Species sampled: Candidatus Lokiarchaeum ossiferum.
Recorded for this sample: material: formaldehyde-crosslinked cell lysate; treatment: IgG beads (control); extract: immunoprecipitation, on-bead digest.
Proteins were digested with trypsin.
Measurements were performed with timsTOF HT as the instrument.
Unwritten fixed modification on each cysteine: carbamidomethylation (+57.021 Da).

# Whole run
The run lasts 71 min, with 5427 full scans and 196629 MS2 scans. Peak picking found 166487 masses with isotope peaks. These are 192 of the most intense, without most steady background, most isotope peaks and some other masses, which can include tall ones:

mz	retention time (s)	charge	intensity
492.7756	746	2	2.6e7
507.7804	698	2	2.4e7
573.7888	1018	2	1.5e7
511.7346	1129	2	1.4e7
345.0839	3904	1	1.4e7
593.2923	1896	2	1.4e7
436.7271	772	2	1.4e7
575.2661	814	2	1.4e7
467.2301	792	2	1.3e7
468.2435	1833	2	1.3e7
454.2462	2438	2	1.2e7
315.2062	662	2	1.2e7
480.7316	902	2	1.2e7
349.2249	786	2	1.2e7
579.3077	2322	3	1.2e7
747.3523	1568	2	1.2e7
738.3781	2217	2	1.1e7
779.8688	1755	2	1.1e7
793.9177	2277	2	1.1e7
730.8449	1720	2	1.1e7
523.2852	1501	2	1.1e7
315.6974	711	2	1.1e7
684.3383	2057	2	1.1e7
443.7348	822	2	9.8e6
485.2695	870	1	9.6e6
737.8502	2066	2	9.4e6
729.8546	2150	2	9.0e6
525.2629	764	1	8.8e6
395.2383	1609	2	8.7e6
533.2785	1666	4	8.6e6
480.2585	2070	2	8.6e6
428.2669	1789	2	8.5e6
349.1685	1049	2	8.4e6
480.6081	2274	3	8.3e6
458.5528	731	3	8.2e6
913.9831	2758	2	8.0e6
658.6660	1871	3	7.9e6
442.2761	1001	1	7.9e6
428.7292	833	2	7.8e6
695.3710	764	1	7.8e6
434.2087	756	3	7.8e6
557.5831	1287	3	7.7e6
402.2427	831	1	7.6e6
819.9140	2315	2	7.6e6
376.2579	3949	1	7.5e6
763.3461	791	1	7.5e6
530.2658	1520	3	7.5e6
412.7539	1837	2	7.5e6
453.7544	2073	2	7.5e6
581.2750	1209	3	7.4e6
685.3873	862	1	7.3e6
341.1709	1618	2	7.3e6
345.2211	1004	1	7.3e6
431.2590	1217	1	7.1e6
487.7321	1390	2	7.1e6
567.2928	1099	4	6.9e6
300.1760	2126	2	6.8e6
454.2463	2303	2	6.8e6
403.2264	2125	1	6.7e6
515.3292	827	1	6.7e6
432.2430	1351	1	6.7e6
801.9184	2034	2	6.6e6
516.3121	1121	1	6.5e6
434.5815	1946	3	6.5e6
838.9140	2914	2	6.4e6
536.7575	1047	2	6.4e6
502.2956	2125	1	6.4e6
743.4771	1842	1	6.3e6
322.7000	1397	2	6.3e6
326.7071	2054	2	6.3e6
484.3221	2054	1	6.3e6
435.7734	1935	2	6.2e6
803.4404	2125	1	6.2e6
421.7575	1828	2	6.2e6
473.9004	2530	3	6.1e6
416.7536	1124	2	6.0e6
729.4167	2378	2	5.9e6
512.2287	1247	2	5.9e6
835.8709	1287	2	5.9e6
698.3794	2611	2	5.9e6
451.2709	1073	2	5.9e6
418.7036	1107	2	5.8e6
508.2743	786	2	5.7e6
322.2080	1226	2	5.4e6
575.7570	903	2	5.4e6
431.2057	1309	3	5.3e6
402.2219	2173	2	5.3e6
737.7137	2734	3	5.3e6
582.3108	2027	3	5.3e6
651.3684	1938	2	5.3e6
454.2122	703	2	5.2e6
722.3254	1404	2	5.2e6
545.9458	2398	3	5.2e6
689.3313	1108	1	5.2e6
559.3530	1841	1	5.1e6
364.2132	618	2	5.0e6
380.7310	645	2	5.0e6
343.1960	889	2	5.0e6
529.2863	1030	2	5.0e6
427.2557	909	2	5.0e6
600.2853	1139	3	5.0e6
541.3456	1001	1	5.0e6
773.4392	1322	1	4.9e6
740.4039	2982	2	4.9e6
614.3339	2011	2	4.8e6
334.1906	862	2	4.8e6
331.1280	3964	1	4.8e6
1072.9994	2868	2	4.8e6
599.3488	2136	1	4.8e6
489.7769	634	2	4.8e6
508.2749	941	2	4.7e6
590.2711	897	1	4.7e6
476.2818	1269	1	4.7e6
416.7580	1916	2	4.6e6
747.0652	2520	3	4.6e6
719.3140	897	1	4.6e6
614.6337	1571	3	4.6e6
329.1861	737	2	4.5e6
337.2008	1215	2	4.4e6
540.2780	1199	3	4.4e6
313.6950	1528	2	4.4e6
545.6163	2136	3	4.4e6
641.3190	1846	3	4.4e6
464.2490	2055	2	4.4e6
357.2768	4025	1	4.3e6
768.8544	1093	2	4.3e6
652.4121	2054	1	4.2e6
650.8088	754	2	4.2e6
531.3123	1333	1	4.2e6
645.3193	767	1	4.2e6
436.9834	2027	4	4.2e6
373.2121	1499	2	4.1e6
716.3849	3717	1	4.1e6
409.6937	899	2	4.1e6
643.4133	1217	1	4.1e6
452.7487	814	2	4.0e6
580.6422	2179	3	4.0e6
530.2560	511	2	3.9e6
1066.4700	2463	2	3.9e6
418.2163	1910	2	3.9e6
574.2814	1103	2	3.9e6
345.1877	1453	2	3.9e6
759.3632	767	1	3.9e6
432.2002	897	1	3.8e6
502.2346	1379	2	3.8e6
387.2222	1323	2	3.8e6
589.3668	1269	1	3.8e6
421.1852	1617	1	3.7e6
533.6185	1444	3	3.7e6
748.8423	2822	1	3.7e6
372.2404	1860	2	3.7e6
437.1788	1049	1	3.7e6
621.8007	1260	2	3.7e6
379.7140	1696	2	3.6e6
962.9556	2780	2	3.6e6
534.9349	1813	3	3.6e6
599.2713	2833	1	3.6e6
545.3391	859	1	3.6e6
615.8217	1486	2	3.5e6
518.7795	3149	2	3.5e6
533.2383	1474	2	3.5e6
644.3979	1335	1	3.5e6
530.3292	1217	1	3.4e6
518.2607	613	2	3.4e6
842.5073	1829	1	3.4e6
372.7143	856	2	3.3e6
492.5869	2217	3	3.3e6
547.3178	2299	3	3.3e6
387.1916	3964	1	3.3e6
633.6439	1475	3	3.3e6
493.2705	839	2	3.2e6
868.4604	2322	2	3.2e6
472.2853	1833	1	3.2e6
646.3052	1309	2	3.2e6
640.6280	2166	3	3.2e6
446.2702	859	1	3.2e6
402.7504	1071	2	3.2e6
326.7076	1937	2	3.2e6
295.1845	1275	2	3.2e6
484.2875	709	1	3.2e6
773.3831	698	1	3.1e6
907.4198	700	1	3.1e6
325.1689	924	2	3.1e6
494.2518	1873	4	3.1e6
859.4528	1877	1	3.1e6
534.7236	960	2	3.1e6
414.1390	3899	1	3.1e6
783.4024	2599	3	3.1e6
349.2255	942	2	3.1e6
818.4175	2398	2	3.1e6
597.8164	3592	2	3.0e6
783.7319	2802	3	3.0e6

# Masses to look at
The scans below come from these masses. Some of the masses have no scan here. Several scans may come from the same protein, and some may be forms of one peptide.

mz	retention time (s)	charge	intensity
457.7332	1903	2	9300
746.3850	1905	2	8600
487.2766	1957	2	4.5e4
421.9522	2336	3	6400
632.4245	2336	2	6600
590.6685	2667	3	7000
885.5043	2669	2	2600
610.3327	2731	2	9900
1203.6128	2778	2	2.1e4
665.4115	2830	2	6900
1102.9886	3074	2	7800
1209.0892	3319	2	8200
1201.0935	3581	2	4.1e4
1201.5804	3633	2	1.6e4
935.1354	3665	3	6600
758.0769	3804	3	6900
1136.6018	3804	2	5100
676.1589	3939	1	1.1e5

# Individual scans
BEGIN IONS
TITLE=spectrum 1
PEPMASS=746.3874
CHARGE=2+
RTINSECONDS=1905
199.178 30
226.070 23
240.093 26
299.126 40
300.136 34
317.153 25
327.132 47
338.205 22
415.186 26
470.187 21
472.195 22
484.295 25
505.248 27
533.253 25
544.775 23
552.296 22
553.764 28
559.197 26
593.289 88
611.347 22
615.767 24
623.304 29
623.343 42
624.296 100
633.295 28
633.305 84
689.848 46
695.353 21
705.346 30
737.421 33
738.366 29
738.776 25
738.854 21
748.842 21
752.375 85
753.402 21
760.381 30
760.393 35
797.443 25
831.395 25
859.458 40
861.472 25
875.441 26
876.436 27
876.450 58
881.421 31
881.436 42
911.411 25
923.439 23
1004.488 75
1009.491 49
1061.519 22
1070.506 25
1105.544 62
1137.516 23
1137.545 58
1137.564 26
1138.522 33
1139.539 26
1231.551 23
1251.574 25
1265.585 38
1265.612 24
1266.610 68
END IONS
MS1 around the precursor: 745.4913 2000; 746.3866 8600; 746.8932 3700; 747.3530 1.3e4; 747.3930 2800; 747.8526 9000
Fragment ions: y4 (552.296) | y5 +A (623.343) | y6 +E (752.375) | y7 +E (881.421) | y8 +Q (1009.491) | y8 2+ (505.248) | y9 +Q (1137.545) | y10 +Q (1265.612) | y10 2+ (633.305) | y11 2+ +I (689.848) | b5 (611.347) | y10-H2O 2+ (624.296) | b3-NH3 (338.205) | b8-NH3 (923.439) | a2 (199.178)
Best hit: LIQQQEEAEYIK
Match confidence: 99%
Also possible: none

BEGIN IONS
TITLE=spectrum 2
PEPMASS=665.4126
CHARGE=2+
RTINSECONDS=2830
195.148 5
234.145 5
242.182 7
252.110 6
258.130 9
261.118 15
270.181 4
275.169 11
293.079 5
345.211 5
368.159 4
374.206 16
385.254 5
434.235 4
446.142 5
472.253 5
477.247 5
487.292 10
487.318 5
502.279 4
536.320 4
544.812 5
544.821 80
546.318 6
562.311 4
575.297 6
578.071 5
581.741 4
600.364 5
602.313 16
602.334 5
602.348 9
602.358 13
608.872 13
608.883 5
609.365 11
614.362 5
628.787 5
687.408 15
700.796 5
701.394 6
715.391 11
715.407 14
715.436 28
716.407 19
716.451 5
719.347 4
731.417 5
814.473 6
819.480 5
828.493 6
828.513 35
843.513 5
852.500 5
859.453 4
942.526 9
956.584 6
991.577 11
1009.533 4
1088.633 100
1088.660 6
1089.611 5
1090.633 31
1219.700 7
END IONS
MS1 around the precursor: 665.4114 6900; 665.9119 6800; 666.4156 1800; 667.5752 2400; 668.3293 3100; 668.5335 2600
Fragment ions: y2 +QK (275.169) | y4 +LV (487.318) | y5 +D (602.348) | y6 +I (715.436) | y7 +L (828.513) | y8 +Y (991.577) | y9 +P (1088.633) | y9 2+ (544.821) | y10 2+ +K (608.872) | b2 +LK (242.182) | b7 (843.513) | b8 +L (956.584) | y8-H2O 2+ (487.292) | y10-NH3 2+ (600.364) | int(PYL) (374.206) | int(PYLID) (602.313)
Best hit: LKPYLIDLVQK
Match confidence: 99%
Also possible: none

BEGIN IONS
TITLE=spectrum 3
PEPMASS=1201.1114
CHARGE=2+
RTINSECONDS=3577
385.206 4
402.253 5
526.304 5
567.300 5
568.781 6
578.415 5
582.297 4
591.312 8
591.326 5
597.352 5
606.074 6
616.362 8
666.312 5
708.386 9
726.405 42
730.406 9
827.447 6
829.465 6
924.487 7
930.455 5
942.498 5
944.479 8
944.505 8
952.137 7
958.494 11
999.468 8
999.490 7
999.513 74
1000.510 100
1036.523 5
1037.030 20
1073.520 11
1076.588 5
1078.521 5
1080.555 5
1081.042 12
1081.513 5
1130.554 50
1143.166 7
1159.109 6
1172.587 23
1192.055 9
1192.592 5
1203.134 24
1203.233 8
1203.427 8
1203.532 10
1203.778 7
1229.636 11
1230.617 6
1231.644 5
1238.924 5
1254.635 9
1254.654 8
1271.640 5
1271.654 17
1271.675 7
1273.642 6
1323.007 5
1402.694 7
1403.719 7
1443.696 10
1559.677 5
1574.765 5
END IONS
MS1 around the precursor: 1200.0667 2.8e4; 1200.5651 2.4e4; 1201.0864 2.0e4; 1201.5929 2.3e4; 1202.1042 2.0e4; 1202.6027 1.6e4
Fragment ions: y6 (616.362) | y7 +N (730.406) | y10 +PGD (999.513) | y11 +M (1130.554) | y12 +V (1229.636) | y14 +DV (1443.696) | y15 +M (1574.765) | y18 2+ +LVT (944.479) | y20 2+ +PS (1036.523) | b7 (726.405) | b8 +T (827.447) | b9 +M (958.494) | b10 +D (1073.520) | b11 +V (1172.587) | b12 +V (1271.654) | b13 +M (1402.694) | b7-H2O (708.386) | precursor-NH3 2+ (1192.592) | int(LSPS) (385.206)
Best hit: ELSPSLVTMDVVMPGDNGIEAVK
Match confidence: 99%
Also possible: none

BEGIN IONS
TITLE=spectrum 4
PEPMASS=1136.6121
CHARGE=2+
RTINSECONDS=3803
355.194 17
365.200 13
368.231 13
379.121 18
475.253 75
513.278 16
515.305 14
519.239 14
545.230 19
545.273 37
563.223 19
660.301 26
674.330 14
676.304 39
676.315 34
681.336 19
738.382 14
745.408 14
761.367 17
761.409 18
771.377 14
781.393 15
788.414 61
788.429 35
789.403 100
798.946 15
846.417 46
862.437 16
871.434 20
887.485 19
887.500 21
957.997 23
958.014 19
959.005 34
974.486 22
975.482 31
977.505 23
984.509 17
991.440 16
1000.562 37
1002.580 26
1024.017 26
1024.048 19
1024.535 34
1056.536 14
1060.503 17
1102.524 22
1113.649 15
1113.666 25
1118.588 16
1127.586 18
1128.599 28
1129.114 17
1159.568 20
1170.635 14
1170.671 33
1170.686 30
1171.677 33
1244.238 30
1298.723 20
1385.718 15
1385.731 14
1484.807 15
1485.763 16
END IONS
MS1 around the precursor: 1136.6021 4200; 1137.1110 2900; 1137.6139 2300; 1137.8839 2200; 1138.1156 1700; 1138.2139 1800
Fragment ions: y5 (475.253) | y8 +EAI (788.414) | y9 +V (887.485) | y10 +L (1000.562) | y11 +L (1113.649) | y12 +G (1170.671) | y13 +Q (1298.723) | y16 2+ +LGQ (798.946) | y19 2+ +CSA (957.997) | b6 (676.315) | b7 +L (789.403) | b8 +G (846.417) | b9 +Q (974.486) | b10 +Q (1102.524) | b11 +G (1159.568) | b13 +LL (1385.731) | b14 +V (1484.807) | b7-H2O (771.377) | a7 (761.409) | precursor-H2O 2+ (1127.586) | y12 isotope (1171.677)
Best hit: IIMCSALGQQGLLVEAIEAGAK
Match confidence: 99%
Also possible: none

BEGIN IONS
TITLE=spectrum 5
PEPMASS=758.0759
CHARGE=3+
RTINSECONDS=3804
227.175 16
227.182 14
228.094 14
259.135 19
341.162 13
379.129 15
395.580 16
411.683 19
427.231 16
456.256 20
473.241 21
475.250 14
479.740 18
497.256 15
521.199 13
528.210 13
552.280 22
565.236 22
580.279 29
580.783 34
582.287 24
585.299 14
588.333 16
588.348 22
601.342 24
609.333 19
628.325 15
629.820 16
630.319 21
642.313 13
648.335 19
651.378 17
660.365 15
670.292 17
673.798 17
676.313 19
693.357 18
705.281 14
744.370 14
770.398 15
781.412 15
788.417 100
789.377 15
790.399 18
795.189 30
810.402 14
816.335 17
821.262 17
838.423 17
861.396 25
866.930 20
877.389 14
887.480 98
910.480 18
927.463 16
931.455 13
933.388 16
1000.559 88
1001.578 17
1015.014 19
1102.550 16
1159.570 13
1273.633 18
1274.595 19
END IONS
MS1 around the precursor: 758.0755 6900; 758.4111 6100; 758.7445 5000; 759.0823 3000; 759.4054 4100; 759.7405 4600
Same neutral mass as scan 4, at another charge and at about the same time. Recurring here: that scan's b6, y5, y8, y9 and y10.
Fragment ions: y5 (475.250) | y6 +I (588.333) | y8 +EA (788.417) | y9 +V (887.480) | y10 +L (1000.559) | b2 +II (227.175) | b6 (676.313) | y8-H2O (770.398) | y20-NH3 2+ (1015.014) | int(LGQQ) (427.231)
Best hit: IIMCSALGQQGLLVEAIEAGAK
Match confidence: 90%
Also possible: none

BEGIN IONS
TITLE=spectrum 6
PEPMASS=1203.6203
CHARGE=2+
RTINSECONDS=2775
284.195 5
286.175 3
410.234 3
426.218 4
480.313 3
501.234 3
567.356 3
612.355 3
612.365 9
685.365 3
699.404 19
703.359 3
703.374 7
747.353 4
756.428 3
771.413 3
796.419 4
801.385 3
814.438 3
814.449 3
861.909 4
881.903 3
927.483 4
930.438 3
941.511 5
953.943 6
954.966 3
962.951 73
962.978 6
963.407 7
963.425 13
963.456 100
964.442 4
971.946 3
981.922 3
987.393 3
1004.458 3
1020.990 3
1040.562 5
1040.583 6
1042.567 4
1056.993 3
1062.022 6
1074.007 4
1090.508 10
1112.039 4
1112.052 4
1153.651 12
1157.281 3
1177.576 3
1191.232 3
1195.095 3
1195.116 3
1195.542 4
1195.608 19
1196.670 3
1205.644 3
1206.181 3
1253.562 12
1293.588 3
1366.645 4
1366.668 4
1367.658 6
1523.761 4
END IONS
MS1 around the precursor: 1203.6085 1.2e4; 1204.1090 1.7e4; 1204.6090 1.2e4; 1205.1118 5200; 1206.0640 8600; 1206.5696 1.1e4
Fragment ions: y6 (703.359) | y10 (1090.508) | y11 +Y (1253.562) | y12 +L (1366.645) | y19 2+ (954.966) | y21 2+ +LT (1062.022) | b3 +IAV (284.195) | b6 +LTN (612.365) | b7 +S (699.404) | b8 +G (756.428) | b11 +GAG (941.511) | b12 +V (1040.583) | b13 +L (1153.651) | b5-H2O (480.313) | b9-NH3 (796.419) | precursor-NH3 2+ (1195.095) | y12 isotope (1367.658)
Best hit: IAVLTNSGGAGVLYSDNAEEQGLK
Match confidence: 90%
Also possible: none

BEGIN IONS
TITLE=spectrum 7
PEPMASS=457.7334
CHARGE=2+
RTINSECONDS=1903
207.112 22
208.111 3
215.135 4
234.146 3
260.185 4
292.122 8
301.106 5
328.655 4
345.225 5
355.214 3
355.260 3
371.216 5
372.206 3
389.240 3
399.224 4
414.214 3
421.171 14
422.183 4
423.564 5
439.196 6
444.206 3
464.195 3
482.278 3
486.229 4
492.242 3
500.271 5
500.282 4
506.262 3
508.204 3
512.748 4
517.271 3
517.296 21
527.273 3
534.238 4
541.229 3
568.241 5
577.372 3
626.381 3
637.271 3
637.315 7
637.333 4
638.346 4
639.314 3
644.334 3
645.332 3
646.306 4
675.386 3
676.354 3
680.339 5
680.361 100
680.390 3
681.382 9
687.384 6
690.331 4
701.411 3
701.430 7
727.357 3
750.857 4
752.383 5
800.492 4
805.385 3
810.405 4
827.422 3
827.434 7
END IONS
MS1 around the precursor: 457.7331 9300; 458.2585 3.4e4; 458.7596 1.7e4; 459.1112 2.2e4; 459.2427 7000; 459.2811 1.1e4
Fragment ions: y3 +ELK (389.240) | y4 +Q (517.296) | y5 +Y (680.361) | y6 +F (827.434) | y6 2+ (414.214) | y3-NH3 (372.206) | y4-NH3 (500.271) | y6-NH3 (810.405) | b5-H2O (637.271) | a2 (207.112) | int(YQE) (421.171) | int(FYQ) (439.196) | int(FYQE) (568.241)
Best hit: SFYQELK
Match confidence: 55%
Also possible: none

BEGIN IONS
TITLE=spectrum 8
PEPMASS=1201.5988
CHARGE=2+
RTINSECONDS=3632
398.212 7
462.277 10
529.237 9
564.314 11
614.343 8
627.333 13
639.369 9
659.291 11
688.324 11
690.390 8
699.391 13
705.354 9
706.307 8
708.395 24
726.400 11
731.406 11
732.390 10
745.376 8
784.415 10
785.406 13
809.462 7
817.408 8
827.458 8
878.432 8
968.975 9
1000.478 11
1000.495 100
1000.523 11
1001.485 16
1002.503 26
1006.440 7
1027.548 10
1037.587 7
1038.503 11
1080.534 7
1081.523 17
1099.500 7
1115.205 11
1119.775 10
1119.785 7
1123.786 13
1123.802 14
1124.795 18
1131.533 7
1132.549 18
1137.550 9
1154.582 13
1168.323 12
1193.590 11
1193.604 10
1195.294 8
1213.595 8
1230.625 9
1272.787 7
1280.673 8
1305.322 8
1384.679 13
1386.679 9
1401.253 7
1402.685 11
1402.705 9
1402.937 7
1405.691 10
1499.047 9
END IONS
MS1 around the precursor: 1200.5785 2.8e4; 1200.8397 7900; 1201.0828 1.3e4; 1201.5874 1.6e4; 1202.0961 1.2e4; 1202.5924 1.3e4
Fragment ions: y7 (731.406) | y10 +PGD (1000.495) | y11 +M (1131.533) | y12 +V (1230.625) | y21 2+ (1080.534) | b6 (627.333) | b7 +V (726.400) | b8 +T (827.458) | b13 (1402.705) | y12-NH3 (1213.595) | b7-H2O (708.395) | b11-H2O (1154.582) | b13-H2O (1384.679)
Best hit: ELSPSLVTMDVVMPGDN(deam)GIEAVK
Match confidence: 40%
Also possible: none

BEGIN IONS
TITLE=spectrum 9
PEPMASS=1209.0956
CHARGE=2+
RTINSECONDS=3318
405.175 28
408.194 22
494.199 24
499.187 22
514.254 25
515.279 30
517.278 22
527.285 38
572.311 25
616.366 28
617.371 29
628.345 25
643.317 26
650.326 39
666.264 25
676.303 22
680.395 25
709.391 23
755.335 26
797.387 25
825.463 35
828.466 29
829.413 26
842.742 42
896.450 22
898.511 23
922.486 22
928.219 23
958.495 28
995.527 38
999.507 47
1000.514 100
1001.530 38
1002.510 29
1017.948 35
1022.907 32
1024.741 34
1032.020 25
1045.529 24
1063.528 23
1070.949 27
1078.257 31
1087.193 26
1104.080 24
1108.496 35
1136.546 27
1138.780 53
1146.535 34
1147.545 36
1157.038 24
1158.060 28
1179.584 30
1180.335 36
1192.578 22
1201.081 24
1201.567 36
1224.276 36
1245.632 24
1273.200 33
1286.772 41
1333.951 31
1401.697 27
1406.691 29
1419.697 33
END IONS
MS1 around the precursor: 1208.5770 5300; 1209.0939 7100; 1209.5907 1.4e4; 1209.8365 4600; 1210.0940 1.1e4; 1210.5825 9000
Relative to scan 3, this peptide measures about 15.97 Da heavier. Recurring here: that scan's b9, y6 and y10. Moved by the same mass: that scan's y11 to 1146.535, y12 to 1245.632.
Fragment ions: y6 (616.366) | y10 (999.507) | y11 +M(ox) (1146.535) | y12 +V (1245.632) | b5 (514.254) | b9 (958.495) | y11 isotope (1147.545)
Best hit: ELSPSLVTMDVVM(ox)PGDNGIEAVK
Match confidence: 90%
Also possible: none

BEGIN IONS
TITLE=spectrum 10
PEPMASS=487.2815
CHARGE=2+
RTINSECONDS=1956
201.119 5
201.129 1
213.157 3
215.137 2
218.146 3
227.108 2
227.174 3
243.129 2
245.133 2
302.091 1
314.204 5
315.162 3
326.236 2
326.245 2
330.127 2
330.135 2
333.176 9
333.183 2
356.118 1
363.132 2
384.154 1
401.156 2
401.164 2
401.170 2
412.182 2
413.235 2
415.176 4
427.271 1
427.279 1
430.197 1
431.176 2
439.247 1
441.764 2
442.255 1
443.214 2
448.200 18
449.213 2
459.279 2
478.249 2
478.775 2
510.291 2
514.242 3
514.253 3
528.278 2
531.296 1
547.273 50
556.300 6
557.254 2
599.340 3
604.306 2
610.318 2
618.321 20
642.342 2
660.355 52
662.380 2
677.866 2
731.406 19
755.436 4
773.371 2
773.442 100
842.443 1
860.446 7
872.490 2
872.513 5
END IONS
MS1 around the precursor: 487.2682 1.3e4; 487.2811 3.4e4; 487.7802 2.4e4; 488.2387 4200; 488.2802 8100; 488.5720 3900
Fragment ions: y2 +AK (218.146) | y3 +D (333.176) | y4 +D (448.200) | y5 +V (547.273) | y6 +I (660.355) | y7 +L (773.442) | y8 +V (872.513) | b2 +TV (201.119) | b3 +L (314.204) | y3-H2O (315.162) | y4-H2O (430.197) | y4-NH3 (431.176) | y6-H2O (642.342) | y7-H2O (755.436) | precursor-NH3 2+ (478.775) | int(VL) (213.157) | int(LI) (227.174) | int(VLI) (326.245) | int(VDD) (330.127) | int(VDDA) (401.164) | int(IVDD) (443.214)
Best hit: TVLIVDDAK
Match confidence: 99%
Also possible: none

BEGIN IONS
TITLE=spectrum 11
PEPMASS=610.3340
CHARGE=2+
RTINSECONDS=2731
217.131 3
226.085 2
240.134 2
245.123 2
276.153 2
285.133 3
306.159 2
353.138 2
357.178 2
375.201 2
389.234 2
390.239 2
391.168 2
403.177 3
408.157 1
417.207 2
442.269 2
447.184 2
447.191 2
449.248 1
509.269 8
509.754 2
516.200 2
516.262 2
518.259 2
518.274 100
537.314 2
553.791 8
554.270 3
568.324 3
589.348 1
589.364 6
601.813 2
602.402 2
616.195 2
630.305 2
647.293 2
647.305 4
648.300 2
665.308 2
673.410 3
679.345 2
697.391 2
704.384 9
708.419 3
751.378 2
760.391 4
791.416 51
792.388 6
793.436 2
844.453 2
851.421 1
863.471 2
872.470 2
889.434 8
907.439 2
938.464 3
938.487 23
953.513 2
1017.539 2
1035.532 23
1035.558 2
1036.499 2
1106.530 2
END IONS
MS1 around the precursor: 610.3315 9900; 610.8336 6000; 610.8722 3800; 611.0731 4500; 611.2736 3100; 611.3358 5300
Fragment ions: y2 +EK (276.153) | y3 +I (389.234) | y5 +SL (589.348) | y6 +D (704.384) | y7 +S (791.416) | y8 +F (938.487) | y9 +P (1035.532) | y9 2+ (518.274) | y10 2+ +A (553.791) | y9-H2O (1017.539) | y9-H2O 2+ (509.269) | y9-NH3 2+ (509.754) | precursor-NH3 2+ (601.813) | int(PFSD) (447.191) | int(PFSDSL) (647.305)
Best hit: LAPFSDSLIEK
Match confidence: 99%
Also possible: none

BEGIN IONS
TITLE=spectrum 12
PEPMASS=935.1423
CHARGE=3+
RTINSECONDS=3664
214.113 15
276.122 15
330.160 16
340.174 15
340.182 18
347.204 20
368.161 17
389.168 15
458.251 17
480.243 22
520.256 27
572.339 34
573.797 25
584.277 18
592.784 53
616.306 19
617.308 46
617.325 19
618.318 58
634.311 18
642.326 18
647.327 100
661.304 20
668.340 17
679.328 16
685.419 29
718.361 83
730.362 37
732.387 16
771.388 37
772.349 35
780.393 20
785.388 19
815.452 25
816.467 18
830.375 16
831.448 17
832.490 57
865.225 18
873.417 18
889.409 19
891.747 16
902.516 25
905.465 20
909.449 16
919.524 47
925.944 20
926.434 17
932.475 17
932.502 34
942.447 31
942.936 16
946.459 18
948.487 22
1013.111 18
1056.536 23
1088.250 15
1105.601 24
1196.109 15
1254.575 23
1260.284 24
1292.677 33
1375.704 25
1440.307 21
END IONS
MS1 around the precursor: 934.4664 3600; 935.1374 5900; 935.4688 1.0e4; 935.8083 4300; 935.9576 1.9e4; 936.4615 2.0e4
Fragment ions: y5 (572.339) | y6 +I (685.419) | y7 +F (832.490) | y8 +S (919.524) | y11 2+ +MNA (618.318) | y12 +G (1292.677) | b7 (772.349) | b9 +GI (942.447) | y7-NH3 (815.452) | y8-NH3 (902.516)
Best hit: MIGPNCVGIQNVDIGMNASFIQSPIK
Match confidence: 90%
Also possible: none

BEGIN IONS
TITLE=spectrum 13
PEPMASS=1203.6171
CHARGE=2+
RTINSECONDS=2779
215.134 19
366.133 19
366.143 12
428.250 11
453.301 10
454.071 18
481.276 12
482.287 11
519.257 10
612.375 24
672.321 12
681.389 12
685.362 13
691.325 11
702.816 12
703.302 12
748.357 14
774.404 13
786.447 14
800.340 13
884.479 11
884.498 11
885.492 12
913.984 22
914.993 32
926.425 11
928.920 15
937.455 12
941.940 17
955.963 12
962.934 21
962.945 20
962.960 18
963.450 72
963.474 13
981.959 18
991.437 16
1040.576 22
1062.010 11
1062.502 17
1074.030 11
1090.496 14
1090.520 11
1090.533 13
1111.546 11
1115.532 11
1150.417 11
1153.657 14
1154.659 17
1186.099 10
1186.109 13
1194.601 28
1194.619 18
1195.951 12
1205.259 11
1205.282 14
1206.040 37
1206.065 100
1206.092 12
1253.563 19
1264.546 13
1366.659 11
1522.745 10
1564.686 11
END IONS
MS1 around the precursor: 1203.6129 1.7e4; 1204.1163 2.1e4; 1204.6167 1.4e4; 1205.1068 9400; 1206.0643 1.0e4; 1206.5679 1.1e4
Same precursor as scan 6 and at about the same time. The peaks in common include that scan's b6, b12, b13, y10, y11, y12 and y21 2+.
Fragment ions: y7 (774.404) | y10 +SDN (1090.496) | y11 +Y (1253.563) | y12 +L (1366.659) | y14 +GV (1522.745) | y21 2+ (1062.010) | y22 2+ +V (1111.546) | b6 (612.375) | b10 (884.479) | b12 +GV (1040.576) | b13 +L (1153.657) | y4-NH3 (428.250) | y6-H2O (685.362) | b7-H2O (681.389) | precursor-H2O 2+ (1194.601) | b13 isotope (1154.659)
Best hit: IAVLTNSGGAGVLYSDNAEEQGLK
Match confidence: 90%
Also possible: none

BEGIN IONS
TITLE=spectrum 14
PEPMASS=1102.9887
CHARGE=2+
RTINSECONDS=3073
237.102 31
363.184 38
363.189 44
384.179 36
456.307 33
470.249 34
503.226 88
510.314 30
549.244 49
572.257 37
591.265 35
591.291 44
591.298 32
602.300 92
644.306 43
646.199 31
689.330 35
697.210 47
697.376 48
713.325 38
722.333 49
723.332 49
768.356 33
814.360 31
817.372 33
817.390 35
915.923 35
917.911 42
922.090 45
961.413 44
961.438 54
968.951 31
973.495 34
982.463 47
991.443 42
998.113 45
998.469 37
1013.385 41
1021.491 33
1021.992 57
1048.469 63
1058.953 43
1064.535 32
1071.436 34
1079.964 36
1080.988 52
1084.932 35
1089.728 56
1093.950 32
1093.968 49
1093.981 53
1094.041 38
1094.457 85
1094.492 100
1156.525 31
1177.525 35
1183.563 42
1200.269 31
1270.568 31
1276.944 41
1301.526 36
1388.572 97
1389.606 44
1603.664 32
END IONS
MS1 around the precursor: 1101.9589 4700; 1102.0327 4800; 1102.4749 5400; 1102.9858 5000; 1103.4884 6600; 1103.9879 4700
Fragment ions: y3 +GMR (363.184) | y5 +ID (591.291) | y6 +M (722.333) | y12 (1301.526) | y13 +S (1388.572) | y15 +SQ (1603.664) | b5 (503.226) | b6 +V (602.300) | b7 +S (689.330) | b8 +Q (817.390) | b10 +SG (961.438) | b11 +S (1048.469) | b12-H2O (1177.525) | precursor-H2O 2+ (1093.981) | precursor-NH3 2+ (1094.457) | precursor-H2O 2+ isotope (1094.492)
Best hit: GNISMVSQSGSFGCAMIDGMR
Match confidence: 99%
Also possible: none

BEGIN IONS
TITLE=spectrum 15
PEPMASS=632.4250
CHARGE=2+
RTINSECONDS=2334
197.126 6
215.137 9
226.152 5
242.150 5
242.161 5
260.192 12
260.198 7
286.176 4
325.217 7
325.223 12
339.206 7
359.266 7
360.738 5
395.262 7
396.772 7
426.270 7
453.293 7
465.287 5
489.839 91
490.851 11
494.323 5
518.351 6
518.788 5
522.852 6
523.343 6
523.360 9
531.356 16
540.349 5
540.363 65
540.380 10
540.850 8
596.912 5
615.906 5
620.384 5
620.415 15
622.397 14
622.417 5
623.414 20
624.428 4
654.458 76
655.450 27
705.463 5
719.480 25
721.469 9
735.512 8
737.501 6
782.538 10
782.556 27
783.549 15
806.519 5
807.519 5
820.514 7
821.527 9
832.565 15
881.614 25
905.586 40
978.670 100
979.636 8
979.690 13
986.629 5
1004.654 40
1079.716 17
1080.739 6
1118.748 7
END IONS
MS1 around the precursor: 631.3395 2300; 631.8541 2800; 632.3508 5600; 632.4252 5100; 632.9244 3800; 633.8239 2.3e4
Fragment ions: y2 +LK (260.198) | y3 +V (359.266) | y6 +PVV (654.458) | y7 +K (782.556) | y8 +V (881.614) | y9 +P (978.670) | y9 2+ (489.839) | y10 +T (1079.716) | y10 2+ (540.363) | y11 2+ +I (596.912) | b3 +AIT (286.176) | b8 (806.519) | b9 +V (905.586) | b9 2+ (453.293) | b10 +V (1004.654) | y5-NH3 (540.380) | y10-H2O 2+ (531.356) | b10-H2O (986.629) | b10-NH3 2+ (494.323) | precursor-H2O 2+ (623.414) | int(PVK) (325.223) | int(PVVV) (395.262) | int(TPVK) (426.270) | int(PVKPVV) (620.415) | b8 isotope (807.519)
Best hit: AITPVKPVVVLK
Match confidence: 99%
Also possible: none

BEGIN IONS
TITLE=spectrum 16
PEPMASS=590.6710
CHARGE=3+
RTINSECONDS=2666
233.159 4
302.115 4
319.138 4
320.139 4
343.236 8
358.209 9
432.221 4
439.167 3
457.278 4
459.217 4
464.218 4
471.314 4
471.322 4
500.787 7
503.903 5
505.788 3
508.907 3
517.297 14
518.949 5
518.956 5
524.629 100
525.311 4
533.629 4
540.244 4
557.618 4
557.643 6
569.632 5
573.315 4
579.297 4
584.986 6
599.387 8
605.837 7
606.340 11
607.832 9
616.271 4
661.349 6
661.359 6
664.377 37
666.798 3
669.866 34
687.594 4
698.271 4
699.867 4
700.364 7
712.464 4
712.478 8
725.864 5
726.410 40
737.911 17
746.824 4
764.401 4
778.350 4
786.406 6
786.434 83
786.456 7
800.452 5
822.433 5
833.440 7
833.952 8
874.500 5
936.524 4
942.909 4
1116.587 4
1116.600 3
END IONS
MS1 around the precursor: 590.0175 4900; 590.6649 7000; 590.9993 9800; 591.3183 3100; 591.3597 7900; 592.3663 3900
Fragment ions: y3 +PVK (343.236) | y4 +K (471.322) | y5 +Q (599.387) | y6 +I (712.478) | y8 2+ +QC (500.787) | y10 2+ +VD (607.832) | y11 2+ +I (664.377) | y12 2+ +F (737.911) | y13 2+ +P (786.434) | y13 3+ (524.629) | precursor-NH3 3+ (584.986) | int(PFIVDQ) (700.364)
Best hit: VVPFIVDQCIQKPVK
Match confidence: 99%
Also possible: none

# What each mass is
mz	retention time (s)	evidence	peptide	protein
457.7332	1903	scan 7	SFYQELK (uncertain)	Acetate--CoA ligase [ADP-forming] II subunit alpha (A0ABY6HYW5), if the peptide is right
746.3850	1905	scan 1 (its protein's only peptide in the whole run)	LIQQQEEAEYIK	Serine/threonine specific protein phosphatases domain-containing protein (A0ABY6HNQ9) (rests on one peptide)
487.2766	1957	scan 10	TVLIVDDAK	Chemotaxis protein CheY (A0ABY6HP83)
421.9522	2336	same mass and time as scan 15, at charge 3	AITPVKPVVVLK	Acetate--CoA ligase [ADP-forming] II subunit alpha (A0ABY6HYW5)
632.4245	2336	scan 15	AITPVKPVVVLK	Acetate--CoA ligase [ADP-forming] II subunit alpha (A0ABY6HYW5)
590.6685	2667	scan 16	VVPFIVDQCIQKPVK	Acetate--CoA ligase [ADP-forming] II subunit alpha (A0ABY6HYW5)
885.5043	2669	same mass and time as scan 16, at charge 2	VVPFIVDQCIQKPVK	Acetate--CoA ligase [ADP-forming] II subunit alpha (A0ABY6HYW5)
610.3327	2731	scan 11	LAPFSDSLIEK	Acetate--CoA ligase [ADP-forming] II subunit alpha (A0ABY6HYW5)
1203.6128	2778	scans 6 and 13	IAVLTNSGGAGVLYSDNAEEQGLK	Acetate--CoA ligase [ADP-forming] II subunit alpha (A0ABY6HYW5)
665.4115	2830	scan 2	LKPYLIDLVQK	Acetate--CoA ligase [ADP-forming] II subunit alpha (A0ABY6HYW5)
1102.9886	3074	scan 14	GNISMVSQSGSFGCAMIDGMR	Acetate--CoA ligase [ADP-forming] II subunit alpha (A0ABY6HYW5)
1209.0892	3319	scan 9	ELSPSLVTMDVVM(ox)PGDNGIEAVK	Chemotaxis protein CheY (A0ABY6HP83)
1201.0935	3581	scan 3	ELSPSLVTMDVVMPGDNGIEAVK	Chemotaxis protein CheY (A0ABY6HP83)
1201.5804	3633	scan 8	ELSPSLVTMDVVMPGDN(deam)GIEAVK (only a guess)	Chemotaxis protein CheY (A0ABY6HP83), if the peptide is right
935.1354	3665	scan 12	MIGPNCVGIQNVDIGMNASFIQSPIK	Acetate--CoA ligase [ADP-forming] II subunit alpha (A0ABY6HYW5)
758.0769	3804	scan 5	IIMCSALGQQGLLVEAIEAGAK	Chemotaxis protein CheY (A0ABY6HP83)
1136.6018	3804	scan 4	IIMCSALGQQGLLVEAIEAGAK	Chemotaxis protein CheY (A0ABY6HP83)
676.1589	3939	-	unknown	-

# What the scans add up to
- Scans 2, 6, 11, 12, 13, 14, 15 and 16: 7 peptides of Acetate--CoA ligase [ADP-forming] II subunit alpha (NEF87_005013, A0ABY6HYW5). These scans cover residues 78-92, 126-172, 227-238 and 299-344 of its 456 residues. Scan 7 may belong here too.
- Scans 3, 4, 5, 9 and 10: 3 peptides of Chemotaxis protein CheY (NEF87_000982, A0ABY6HP83). These scans cover residues 9-17, 50-72 and 83-104 of its 125 residues. Scan 8 may belong here too.